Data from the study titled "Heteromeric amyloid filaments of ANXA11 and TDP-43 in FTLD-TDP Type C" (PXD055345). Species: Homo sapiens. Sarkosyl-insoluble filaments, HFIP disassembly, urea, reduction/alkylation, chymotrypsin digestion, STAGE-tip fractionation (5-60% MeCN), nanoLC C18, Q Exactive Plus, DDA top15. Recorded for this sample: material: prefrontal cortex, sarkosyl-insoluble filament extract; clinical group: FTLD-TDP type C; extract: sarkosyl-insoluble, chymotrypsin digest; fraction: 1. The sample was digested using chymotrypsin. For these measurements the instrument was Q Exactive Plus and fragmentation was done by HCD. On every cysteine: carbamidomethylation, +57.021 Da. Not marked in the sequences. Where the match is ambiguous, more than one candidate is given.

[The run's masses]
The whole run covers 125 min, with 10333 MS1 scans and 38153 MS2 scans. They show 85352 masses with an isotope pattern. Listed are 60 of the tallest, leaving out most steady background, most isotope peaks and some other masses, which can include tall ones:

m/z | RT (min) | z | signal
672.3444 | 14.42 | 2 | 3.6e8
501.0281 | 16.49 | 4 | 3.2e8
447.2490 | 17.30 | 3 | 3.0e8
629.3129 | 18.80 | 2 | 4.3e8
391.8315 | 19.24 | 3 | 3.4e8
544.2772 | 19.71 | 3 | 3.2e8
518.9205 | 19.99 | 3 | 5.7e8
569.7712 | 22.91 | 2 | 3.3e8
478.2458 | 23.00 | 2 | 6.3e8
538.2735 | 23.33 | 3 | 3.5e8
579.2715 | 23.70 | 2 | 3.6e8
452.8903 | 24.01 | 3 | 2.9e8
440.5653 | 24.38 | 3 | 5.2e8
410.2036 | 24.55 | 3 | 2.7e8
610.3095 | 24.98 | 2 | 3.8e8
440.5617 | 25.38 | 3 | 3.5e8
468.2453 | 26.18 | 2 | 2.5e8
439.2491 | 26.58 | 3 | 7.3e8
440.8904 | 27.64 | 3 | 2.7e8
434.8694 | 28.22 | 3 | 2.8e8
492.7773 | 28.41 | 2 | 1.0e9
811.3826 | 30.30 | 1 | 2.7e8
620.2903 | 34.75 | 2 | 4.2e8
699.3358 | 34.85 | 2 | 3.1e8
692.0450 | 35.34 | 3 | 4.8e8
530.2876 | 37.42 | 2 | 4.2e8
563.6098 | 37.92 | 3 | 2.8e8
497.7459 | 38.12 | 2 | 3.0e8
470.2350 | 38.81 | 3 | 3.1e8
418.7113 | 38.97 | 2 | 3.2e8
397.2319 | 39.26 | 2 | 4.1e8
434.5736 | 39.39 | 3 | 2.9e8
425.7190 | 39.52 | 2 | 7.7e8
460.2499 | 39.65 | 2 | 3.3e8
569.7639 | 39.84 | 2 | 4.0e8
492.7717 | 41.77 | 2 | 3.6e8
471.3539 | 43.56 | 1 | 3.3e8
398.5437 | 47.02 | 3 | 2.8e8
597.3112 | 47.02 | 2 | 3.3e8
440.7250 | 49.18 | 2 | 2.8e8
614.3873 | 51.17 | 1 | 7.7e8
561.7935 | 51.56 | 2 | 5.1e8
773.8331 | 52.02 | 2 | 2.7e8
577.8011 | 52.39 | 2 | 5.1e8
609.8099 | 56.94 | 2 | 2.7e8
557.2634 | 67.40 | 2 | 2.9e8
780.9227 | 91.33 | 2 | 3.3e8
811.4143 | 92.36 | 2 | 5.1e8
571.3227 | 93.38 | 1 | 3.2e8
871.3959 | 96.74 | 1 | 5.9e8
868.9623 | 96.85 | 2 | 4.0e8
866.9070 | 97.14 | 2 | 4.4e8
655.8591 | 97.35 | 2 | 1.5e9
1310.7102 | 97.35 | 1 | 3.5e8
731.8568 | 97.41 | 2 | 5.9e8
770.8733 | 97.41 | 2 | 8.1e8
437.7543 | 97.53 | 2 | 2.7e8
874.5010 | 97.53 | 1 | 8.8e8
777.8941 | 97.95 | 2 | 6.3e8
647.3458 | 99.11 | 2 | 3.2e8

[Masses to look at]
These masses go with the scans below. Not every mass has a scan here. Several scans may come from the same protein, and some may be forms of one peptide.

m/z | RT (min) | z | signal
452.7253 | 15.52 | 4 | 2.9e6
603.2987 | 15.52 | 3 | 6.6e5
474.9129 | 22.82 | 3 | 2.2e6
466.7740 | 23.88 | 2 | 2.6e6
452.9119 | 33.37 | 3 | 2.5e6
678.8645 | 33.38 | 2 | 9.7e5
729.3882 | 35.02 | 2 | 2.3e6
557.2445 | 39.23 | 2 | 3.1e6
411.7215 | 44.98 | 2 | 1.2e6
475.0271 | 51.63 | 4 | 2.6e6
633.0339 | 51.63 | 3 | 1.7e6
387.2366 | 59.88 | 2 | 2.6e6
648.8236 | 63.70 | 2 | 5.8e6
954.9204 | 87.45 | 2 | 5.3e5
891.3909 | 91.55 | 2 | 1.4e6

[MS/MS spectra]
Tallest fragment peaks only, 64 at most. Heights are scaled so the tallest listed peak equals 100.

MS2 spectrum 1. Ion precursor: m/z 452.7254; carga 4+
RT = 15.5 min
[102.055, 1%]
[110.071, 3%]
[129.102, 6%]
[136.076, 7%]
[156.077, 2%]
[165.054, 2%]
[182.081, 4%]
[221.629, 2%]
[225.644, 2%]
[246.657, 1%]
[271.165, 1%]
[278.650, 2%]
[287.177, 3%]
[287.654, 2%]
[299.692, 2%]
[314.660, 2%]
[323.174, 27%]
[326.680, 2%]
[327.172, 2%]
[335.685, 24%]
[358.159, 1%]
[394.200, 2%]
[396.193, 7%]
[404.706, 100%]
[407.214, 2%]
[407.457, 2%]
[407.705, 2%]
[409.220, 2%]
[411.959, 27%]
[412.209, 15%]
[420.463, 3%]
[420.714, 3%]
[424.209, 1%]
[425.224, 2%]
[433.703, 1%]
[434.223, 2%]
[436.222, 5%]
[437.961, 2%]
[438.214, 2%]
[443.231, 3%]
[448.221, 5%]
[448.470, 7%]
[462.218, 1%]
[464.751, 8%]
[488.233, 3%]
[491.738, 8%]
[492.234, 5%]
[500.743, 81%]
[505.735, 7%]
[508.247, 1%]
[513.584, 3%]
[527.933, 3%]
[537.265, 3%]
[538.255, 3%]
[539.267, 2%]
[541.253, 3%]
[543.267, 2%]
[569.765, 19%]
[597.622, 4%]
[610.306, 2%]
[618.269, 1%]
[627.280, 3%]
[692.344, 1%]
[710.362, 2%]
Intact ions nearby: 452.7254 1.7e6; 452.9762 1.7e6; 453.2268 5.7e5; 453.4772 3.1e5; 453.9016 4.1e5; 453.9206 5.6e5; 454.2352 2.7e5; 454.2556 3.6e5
Ranking:
1. ERRLDGASDNRERAY: 0.99
Peak identities: 182.081 (y1 +Y), 409.220 (y3 +RA), 538.255 (y4 +E), 404.706 (y6++ +NR), 462.218 (y7++ +D), 505.735 (y8++ +S), 541.253 (y9++ +A), 569.765 (y10++ +G), 627.280 (y11++ +D), 508.247 (y13+++ +RL), 420.463 (y14++++ +R), 221.629 (b3++ +ERR), 335.685 (b5++ +LD), 443.231 (b8++ +GAS), 500.743 (b9++ +D), 424.209 (b11+++ +NR), 396.193 (y6-NH3++), 618.269 (y11-H2O++), 425.224 (b3-NH3), 326.680 (b5-H2O++), 327.172 (b5-NH3++), 710.362 (b6-NH3), 434.223 (b8-H2O++), 491.738 (b9-H2O++), 492.234 (b9-NH3++), 102.055 (a1), 448.221 (precursor-H2O++++), 448.470 (precursor-NH3++++), 136.076 (imm(Y)), 420.714 (y14++++ iso1)

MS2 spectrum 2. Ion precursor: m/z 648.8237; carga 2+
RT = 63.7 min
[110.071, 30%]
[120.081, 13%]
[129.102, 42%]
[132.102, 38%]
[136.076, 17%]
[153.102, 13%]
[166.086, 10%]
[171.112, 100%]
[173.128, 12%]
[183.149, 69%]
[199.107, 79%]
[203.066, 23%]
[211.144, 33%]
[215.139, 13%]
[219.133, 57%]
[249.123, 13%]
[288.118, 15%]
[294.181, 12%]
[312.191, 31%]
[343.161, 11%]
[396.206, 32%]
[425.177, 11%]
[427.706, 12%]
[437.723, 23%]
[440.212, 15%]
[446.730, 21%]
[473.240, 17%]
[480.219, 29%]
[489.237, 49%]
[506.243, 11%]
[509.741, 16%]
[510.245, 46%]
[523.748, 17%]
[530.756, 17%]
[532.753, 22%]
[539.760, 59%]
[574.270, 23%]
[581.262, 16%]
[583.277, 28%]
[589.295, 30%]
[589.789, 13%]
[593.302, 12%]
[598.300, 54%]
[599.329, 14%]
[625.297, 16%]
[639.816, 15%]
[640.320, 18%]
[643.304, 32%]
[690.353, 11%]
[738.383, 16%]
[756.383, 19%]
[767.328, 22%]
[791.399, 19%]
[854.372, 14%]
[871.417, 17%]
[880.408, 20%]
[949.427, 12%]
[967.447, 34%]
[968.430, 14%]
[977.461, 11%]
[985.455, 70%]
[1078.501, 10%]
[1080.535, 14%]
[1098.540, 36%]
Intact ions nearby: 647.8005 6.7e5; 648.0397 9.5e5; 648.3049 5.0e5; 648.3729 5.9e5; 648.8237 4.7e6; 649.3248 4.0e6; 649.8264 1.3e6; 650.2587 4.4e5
Ranking:
1. TPINDLHTADSL: 0.99
Peak identities: 132.102 (y1 +L), 219.133 (y2 +S), 506.243 (y5 +TAD), 643.304 (y6 +H), 756.383 (y7 +L), 871.417 (y8 +D), 985.455 (y9 +N), 1098.540 (y10 +I), 598.300 (y11++ +P), 199.107 (b2 +TP), 312.191 (b3 +I), 791.399 (b7), 396.206 (b7++), 446.730 (b8++ +T), 539.760 (b10++ +AD), 583.277 (b11++ +S), 625.297 (y6-H2O), 738.383 (y7-H2O), 967.447 (y9-H2O), 968.430 (y9-NH3), 1080.535 (y10-H2O), 589.295 (y11-H2O++), 589.789 (y11-NH3++), 294.181 (b3-H2O), 437.723 (b8-H2O++), 473.240 (b9-H2O++), 530.756 (b10-H2O++), 574.270 (b11-H2O++), 171.112 (a2), 639.816 (precursor-H2O++), 183.149 (internal PI-CO), 203.066 (internal DS), 211.144 (internal PI), 288.118 (internal TAD), 343.161 (internal IND), 425.177 (internal HTAD), 440.212 (internal PIND), 480.219 (internal NDLH), 690.353 (internal PINDLH), 110.071 (imm(H)), 640.320 (precursor-H2O++ iso1)

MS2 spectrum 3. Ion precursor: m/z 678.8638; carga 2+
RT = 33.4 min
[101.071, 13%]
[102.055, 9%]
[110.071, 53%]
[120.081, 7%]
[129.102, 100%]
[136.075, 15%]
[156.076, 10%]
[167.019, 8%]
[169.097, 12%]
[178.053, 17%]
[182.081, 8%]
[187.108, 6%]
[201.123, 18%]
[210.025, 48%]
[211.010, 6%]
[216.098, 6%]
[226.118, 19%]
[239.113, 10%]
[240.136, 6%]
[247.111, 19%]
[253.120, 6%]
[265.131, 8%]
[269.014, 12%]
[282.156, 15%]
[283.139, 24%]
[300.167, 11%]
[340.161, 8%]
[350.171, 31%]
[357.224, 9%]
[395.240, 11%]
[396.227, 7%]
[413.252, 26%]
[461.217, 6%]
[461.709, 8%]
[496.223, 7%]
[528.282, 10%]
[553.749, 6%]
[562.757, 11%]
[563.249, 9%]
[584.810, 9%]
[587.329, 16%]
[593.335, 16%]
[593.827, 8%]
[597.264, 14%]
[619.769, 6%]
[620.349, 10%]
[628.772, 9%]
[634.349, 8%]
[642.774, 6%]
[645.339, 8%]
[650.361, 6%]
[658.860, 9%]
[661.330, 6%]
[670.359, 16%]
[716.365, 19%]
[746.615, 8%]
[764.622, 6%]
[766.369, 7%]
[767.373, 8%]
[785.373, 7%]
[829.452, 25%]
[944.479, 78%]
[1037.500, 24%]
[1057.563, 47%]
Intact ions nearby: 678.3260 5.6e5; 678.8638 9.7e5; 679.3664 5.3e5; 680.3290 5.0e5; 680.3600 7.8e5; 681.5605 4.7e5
Ranking:
1. GNKIDLENRQVA: 0.99
Peak identities: 587.329 (y5), 716.365 (y6 +E), 829.452 (y7 +L), 944.479 (y8 +D), 1057.563 (y9 +I), 593.335 (y10++ +K), 650.361 (y11++ +N), 300.167 (b3 +GNK), 413.252 (b4 +I), 528.282 (b5 +D), 584.810 (b10++), 634.349 (b11++ +V), 350.171 (y6-NH3++), 282.156 (b3-H2O), 283.139 (b3-NH3), 395.240 (b4-H2O), 396.227 (b4-NH3), 670.359 (precursor-NH3++), 101.071 (imm(Q)), 102.055 (imm(E))

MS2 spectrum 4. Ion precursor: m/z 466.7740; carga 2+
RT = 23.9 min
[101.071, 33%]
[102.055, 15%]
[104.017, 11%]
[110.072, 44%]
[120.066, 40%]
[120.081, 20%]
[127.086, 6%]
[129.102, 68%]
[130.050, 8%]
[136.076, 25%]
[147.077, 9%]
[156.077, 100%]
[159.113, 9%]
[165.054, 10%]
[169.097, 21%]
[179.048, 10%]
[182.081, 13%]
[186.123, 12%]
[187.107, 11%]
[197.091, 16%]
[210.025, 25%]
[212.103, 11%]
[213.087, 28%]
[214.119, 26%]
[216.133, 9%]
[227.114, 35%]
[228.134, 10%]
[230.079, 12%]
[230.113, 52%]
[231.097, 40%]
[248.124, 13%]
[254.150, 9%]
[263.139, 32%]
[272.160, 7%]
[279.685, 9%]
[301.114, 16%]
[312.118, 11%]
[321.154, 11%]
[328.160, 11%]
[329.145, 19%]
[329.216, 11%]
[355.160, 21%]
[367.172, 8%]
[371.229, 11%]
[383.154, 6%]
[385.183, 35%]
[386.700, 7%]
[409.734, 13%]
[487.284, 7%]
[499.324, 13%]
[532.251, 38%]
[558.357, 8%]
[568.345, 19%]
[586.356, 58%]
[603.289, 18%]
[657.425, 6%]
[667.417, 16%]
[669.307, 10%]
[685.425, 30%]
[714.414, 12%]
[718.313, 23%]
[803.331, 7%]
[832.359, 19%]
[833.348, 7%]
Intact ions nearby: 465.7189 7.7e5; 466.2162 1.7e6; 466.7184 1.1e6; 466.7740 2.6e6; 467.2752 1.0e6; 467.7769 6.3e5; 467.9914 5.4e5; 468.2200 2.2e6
Ranking:
1. VSKGTLVQT: 0.99
Peak identities: 120.066 (y1 +T), 248.124 (y2 +Q), 187.107 (b2 +VS), 586.356 (b6), 685.425 (b7 +V), 102.055 (y1-H2O), 230.113 (y2-H2O), 231.097 (y2-NH3), 169.097 (b2-H2O), 228.134 (b5-H2O++), 568.345 (b6-H2O), 667.417 (b7-H2O), 159.113 (a2), 558.357 (a6), 657.425 (a7), 254.150 (internal GTL-H2O), 272.160 (internal GTL), 371.229 (internal GTLV), 101.071 (imm(Q))

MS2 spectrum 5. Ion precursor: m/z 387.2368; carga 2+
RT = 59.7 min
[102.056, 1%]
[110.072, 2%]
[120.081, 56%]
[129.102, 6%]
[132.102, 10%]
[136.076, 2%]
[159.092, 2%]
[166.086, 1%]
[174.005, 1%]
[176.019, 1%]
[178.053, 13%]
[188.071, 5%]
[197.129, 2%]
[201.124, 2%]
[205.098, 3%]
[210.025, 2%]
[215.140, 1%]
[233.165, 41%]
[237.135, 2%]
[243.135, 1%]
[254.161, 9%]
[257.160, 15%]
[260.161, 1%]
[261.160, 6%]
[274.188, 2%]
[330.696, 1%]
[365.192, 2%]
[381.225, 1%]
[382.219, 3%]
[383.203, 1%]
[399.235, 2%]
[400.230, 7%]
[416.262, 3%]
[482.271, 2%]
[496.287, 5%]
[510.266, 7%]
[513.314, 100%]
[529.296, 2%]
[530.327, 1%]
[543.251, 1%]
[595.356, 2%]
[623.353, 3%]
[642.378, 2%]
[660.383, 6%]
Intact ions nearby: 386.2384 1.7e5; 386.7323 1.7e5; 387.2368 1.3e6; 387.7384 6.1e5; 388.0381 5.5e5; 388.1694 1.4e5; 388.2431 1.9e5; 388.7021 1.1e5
Ranking:
1. LFPRGAL: 0.90
2. LFPRIGA: 0.05
The fragments do not clearly separate these candidates.
Peak identities for the first candidate: 132.102 (y1 +L), 260.161 (y3 +GA), 416.262 (y4 +R), 513.314 (y5 +P), 257.160 (y5++), 660.383 (y6 +F), 330.696 (y6++), 261.160 (b2 +LF), 642.378 (b6), 399.235 (y4-NH3), 496.287 (y5-NH3), 233.165 (a2), 254.161 (internal PR), 382.219 (internal PRGA), 120.081 (imm(F))

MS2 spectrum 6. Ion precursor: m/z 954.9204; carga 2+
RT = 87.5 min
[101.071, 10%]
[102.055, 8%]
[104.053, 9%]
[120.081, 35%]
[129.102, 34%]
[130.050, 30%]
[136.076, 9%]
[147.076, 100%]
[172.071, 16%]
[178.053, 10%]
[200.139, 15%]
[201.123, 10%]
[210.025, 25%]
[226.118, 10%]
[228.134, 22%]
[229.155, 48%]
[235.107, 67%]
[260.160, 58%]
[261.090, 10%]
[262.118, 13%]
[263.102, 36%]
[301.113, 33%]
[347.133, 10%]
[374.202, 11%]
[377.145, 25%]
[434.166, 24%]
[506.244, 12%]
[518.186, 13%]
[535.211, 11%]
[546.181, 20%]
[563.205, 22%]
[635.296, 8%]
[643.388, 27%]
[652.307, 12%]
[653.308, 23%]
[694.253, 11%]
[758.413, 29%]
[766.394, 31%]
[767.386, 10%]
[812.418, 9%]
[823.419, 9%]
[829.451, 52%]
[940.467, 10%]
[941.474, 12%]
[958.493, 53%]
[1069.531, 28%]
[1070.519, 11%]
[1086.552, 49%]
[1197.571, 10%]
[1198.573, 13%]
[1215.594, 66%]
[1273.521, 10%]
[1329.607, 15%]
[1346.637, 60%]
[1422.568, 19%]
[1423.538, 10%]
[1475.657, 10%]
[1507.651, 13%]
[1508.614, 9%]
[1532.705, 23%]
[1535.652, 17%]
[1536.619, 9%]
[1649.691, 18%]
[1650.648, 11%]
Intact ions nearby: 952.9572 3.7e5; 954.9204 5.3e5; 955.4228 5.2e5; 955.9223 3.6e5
Ranking:
1. DFNGEMEQEADRINLQ: 0.99
Peak identities: 147.076 (y1 +Q), 260.160 (y2 +L), 374.202 (y3 +N), 643.388 (y5 +RI), 758.413 (y6 +D), 829.451 (y7 +A), 958.493 (y8 +E), 1086.552 (y9 +Q), 1215.594 (y10 +E), 1346.637 (y11 +M), 1532.705 (y13 +GE), 263.102 (b2 +DF), 377.145 (b3 +N), 434.166 (b4 +G), 563.205 (b5 +E), 694.253 (b6 +M), 1422.568 (b12), 1535.652 (b13 +I), 1649.691 (b14 +N), 130.050 (y1-NH3), 812.418 (y7-NH3), 941.474 (y8-NH3), 1069.531 (y9-NH3), 1198.573 (y10-NH3), 1329.607 (y11-NH3), 546.181 (b5-NH3), 235.107 (a2), 535.211 (a5), 1507.651 (a13), 172.071 (internal NG), 200.139 (internal IN-CO), 228.134 (internal IN), 261.090 (internal EM), 262.118 (internal FN), 301.113 (internal NGE), 101.071 (imm(Q)), 102.055 (imm(E)), 104.053 (imm(M)), 120.081 (imm(F))

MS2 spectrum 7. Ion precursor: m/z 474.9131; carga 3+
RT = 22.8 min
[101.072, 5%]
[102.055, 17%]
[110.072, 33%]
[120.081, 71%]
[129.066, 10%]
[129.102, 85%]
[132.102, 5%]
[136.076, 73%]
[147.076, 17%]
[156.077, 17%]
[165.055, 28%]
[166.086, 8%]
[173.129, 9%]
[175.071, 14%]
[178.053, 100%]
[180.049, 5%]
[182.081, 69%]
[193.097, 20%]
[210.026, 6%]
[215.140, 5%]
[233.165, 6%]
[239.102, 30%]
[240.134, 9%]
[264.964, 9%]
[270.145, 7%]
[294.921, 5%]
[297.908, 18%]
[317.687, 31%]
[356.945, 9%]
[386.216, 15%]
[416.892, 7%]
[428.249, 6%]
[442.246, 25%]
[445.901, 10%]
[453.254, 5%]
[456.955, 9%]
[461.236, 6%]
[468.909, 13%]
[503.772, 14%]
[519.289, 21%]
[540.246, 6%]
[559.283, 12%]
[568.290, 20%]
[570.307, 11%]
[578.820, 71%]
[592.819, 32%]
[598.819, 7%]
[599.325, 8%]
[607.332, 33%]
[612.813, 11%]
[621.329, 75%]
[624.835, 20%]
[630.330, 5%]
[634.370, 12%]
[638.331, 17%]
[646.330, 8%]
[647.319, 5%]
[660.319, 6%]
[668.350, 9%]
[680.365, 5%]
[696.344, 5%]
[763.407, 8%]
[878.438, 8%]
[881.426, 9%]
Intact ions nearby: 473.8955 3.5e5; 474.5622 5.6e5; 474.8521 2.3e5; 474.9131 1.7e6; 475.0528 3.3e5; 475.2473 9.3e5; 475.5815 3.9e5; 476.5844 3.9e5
Ranking:
1. SSLEKDEPRKSF: 0.99
Peak identities: 166.086 (y1 +F), 634.370 (y5), 317.687 (y5++), 763.407 (y6 +E), 878.438 (y7 +D), 503.772 (y8++ +K), 568.290 (y9++ +E), 624.835 (y10++ +L), 416.892 (y10+++), 668.350 (y11++ +S), 445.901 (y11+++), 175.071 (b2 +SS), 660.319 (b6), 559.283 (y9-H2O++), 270.145 (b3-H2O), 147.076 (a2), 468.909 (precursor-H2O+++), 102.055 (imm(E)), 120.081 (imm(F))

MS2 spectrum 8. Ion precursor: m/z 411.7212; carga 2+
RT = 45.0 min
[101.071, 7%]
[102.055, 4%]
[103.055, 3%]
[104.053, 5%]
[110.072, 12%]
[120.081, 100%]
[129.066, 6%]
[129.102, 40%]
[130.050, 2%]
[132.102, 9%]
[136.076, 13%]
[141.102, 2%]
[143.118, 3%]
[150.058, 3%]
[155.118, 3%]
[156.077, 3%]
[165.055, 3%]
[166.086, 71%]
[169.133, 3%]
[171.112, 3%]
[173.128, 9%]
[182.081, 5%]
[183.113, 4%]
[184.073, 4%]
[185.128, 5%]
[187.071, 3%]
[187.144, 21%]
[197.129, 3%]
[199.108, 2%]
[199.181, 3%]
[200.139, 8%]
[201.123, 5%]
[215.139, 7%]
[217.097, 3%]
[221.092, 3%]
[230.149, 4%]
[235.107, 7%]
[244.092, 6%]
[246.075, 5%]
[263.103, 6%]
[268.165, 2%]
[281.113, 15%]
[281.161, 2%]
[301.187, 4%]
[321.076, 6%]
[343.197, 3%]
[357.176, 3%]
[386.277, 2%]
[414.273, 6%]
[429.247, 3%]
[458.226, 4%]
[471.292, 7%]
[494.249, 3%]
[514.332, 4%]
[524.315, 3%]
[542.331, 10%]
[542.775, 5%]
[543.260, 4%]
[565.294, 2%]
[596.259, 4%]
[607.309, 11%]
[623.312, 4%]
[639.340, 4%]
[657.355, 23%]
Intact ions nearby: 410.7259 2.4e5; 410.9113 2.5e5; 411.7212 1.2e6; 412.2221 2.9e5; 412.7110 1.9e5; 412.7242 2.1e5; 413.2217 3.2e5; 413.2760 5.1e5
Ranking:
1. KATIGADF: 0.99
Peak identities: 166.086 (y1 +F), 281.113 (y2 +D), 200.139 (b2 +KA), 301.187 (b3 +T), 414.273 (b4 +I), 471.292 (b5 +G), 542.331 (b6 +A), 657.355 (b7 +D), 263.103 (y2-H2O), 183.113 (b2-NH3), 524.315 (b6-H2O), 639.340 (b7-H2O), 386.277 (a4), 514.332 (a6), 101.071 (internal GA-CO), 129.066 (internal GA), 143.118 (internal IG-CO), 171.112 (internal IG), 187.071 (internal AD), 187.144 (internal TI-CO), 197.129 (internal TI-H2O), 215.139 (internal TI), 244.092 (internal GAD), 343.197 (internal ATIG), 357.176 (internal IGAD), 120.081 (imm(F))

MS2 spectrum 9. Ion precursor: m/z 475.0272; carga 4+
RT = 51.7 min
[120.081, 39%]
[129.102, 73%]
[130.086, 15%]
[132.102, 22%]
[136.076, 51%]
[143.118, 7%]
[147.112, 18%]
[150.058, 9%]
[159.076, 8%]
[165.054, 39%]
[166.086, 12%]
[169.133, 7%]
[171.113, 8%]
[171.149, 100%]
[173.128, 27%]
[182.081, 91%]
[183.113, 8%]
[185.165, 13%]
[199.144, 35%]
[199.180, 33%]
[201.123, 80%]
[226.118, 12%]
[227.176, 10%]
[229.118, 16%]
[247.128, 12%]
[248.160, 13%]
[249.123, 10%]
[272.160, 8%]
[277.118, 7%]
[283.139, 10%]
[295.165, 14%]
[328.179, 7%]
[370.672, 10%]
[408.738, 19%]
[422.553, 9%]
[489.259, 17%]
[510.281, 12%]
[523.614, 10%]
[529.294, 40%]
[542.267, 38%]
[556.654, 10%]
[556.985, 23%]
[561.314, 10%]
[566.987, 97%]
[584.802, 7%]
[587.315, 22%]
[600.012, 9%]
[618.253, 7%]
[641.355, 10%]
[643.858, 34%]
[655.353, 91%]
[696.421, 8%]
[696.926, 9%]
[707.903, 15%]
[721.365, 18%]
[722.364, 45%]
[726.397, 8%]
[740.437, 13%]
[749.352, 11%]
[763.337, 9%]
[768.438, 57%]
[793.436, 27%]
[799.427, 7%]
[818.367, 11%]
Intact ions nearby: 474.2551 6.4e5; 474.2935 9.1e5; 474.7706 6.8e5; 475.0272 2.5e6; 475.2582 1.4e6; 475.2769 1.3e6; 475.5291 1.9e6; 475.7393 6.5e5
Ranking:
1. VVLGNKIDLENRQVATK: 0.99
Peak identities: 147.112 (y1 +K), 248.160 (y2 +T), 408.738 (y7++), 587.315 (y10++ +DLE), 643.858 (y11++ +I), 707.903 (y12++ +K), 510.281 (y13+++ +N), 793.436 (y14++ +G), 529.294 (y14+++), 566.987 (y15+++ +L), 600.012 (y16+++ +V), 199.144 (b2 +VV), 129.102 (y1-H2O), 130.086 (y1-NH3), 201.123 (y4-NH3++), 171.149 (a2), 272.160 (internal VAT)

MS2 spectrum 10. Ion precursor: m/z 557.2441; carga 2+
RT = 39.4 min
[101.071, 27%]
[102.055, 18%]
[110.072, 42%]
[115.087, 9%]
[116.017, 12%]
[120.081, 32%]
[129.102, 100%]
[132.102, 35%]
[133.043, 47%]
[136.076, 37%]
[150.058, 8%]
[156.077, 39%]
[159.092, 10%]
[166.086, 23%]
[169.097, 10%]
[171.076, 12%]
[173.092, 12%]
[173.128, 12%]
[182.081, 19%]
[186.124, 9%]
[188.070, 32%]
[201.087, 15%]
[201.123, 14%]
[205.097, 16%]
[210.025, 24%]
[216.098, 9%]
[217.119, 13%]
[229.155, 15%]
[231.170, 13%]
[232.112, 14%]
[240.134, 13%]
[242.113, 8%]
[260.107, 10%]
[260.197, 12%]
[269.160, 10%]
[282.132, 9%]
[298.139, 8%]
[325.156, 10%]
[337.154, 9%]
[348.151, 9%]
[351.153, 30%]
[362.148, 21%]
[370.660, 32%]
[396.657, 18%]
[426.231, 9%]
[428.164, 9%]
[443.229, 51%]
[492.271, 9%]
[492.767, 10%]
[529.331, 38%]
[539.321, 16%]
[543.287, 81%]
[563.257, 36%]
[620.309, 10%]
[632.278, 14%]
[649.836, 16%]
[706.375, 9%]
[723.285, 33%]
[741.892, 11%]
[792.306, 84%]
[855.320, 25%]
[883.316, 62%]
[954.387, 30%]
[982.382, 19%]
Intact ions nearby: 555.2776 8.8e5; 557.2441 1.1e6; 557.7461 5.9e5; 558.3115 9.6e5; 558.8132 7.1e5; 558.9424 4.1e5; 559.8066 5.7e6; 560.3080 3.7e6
Ranking:
1. YRGADCCVL: 0.98
Peak identities: 132.102 (y1 +L), 231.170 (y2 +V), 563.257 (b5), 282.132 (b5++), 723.285 (b6 +C), 362.148 (b6++), 883.316 (b7 +C), 982.382 (b8 +V), 855.320 (a7), 954.387 (a8), 133.043 (imm(C(cam))), 136.076 (imm(Y))

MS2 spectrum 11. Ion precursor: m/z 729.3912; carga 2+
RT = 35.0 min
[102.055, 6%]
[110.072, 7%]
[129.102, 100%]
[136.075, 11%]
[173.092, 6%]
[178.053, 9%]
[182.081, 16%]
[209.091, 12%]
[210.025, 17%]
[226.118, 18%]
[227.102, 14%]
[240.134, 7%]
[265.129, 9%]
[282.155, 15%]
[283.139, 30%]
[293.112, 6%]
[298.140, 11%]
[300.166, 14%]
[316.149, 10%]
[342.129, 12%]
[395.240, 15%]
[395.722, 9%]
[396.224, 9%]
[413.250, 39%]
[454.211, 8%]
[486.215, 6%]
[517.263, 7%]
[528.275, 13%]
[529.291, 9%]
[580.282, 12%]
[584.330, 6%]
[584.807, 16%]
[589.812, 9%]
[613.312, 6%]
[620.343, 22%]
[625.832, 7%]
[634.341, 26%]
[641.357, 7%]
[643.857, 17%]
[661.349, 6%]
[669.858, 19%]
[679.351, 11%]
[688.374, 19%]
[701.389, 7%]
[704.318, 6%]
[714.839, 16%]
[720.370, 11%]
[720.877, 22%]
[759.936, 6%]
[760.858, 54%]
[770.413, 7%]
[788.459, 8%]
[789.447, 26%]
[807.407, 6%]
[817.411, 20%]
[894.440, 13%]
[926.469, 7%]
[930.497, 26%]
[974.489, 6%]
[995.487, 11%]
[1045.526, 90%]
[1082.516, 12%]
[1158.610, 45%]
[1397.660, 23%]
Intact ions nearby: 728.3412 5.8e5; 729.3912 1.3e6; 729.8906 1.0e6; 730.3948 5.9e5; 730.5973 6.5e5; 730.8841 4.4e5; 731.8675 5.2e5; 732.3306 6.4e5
Against scan 3, the neutral mass is about 101.05 Da heavier. Recurring here: that scan's b3, b4, b5, b10++ and b11++. Shifted by that mass: that scan's y5 to 688.374 (y6 here), y6 to 817.411 (y7 here), y7 to 930.497 (y8 here), y8 to 1045.526 (y9 here), y9 to 1158.610 (y10 here).
Ranking:
1. GNKIDLENRQVAT: 0.99
Peak identities: 688.374 (y6), 817.411 (y7 +E), 930.497 (y8 +L), 1045.526 (y9 +D), 1158.610 (y10 +I), 643.857 (y11++ +K), 300.166 (b3 +GNK), 413.250 (b4 +I), 528.275 (b5 +D), 641.357 (b6 +L), 584.807 (b10++), 634.341 (b11++ +V), 669.858 (b12++ +A), 102.055 (y1-H2O), 173.092 (y2-H2O), 282.155 (b3-H2O), 283.139 (b3-NH3), 395.240 (b4-H2O), 396.224 (b4-NH3), 625.832 (b11-NH3++), 661.349 (b12-NH3++), 720.877 (precursor-NH3++)

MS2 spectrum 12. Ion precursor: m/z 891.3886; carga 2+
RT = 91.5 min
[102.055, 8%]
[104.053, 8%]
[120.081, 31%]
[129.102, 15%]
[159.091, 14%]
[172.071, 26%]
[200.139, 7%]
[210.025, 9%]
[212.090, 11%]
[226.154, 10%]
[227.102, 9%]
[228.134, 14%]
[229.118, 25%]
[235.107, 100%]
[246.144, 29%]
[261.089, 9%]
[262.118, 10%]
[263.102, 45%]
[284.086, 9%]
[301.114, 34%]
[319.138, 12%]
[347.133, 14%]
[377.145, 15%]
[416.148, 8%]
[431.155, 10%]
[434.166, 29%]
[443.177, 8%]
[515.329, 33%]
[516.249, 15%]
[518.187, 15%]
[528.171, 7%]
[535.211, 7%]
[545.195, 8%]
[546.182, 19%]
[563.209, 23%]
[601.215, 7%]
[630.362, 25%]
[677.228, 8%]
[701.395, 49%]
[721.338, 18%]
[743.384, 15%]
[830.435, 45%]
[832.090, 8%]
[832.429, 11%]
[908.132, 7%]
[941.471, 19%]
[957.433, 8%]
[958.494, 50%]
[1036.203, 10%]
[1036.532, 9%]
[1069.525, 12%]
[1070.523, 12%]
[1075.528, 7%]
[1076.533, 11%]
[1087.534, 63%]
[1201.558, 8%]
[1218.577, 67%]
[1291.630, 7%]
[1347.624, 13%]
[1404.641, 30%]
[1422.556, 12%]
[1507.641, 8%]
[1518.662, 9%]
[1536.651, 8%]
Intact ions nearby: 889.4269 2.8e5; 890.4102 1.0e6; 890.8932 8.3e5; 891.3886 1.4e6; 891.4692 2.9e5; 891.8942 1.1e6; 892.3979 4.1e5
Ranking:
1. DFNGEMEQEADRINL with an M+1 precursor: 0.90
Peak identities: 246.144 (y2 +NL), 515.329 (y4 +RI), 630.362 (y5 +D), 701.395 (y6 +A), 830.435 (y7 +E), 958.494 (y8 +Q), 1087.534 (y9 +E), 1218.577 (y10 +M), 1347.624 (y11 +E), 1404.641 (y12 +G), 263.102 (b2 +DF), 377.145 (b3 +N), 434.166 (b4 +G), 563.209 (b5 +E), 1422.556 (b12), 228.134 (y2-H2O), 229.118 (y2-NH3), 941.471 (y8-NH3), 1069.525 (y9-H2O), 1201.558 (y10-NH3), 545.195 (b5-H2O), 546.182 (b5-NH3), 677.228 (b6-NH3), 235.107 (a2), 535.211 (a5), 172.071 (internal NG), 261.089 (internal EM), 262.118 (internal FN), 301.114 (internal NGE), 319.138 (internal FNG), 518.187 (internal EMEQ), 102.055 (imm(E)), 104.053 (imm(M)), 120.081 (imm(F)), 1070.523 (y9-H2O iso1)

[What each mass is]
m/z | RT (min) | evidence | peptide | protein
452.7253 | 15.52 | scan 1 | ERRLDGASDNRERAY | SPEN
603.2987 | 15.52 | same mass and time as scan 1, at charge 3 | ERRLDGASDNRERAY | SPEN
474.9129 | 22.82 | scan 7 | SSLEKDEPRKSF | SPEN
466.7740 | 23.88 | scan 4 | VSKGTLVQT | H1-4 (or a close relative)
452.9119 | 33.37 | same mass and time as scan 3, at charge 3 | GNKIDLENRQVA | RAB7A
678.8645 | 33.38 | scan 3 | GNKIDLENRQVA | RAB7A
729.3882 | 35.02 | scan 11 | GNKIDLENRQVAT | RAB7A
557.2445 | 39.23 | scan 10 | YRGADCCVL | RAB7A
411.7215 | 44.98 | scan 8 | KATIGADF | RAB7A
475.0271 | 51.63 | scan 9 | VVLGNKIDLENRQVATK | RAB7A
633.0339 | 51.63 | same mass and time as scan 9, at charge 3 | VVLGNKIDLENRQVATK | RAB7A
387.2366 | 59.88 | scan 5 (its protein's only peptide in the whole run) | LFPRGAL | GLB1L (rests on one peptide)
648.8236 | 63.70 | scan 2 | TPINDLHTADSL | ADD2
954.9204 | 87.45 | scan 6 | DFNGEMEQEADRINLQ | ADD2
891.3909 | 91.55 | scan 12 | DFNGEMEQEADRINL with an M+1 precursor | ADD2

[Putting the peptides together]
- Scans 1 and 7: 2 peptides of Msx2-interacting protein (SPEN, Q96T58). These scans cover residues 130-144 and 324-335 of its 3664 residues.
- Scans 2, 6 and 12: 3 peptides of Beta-adducin (ADD2, P35612). These scans cover residues 113-124 and 260-275 of its 726 residues.
- Scans 3, 8, 9, 10 and 11: 5 peptides of Ras-related protein Rab-7a (RAB7A, P51149). These scans cover residues 38-45, 78-86 and 121-137 of its 207 residues.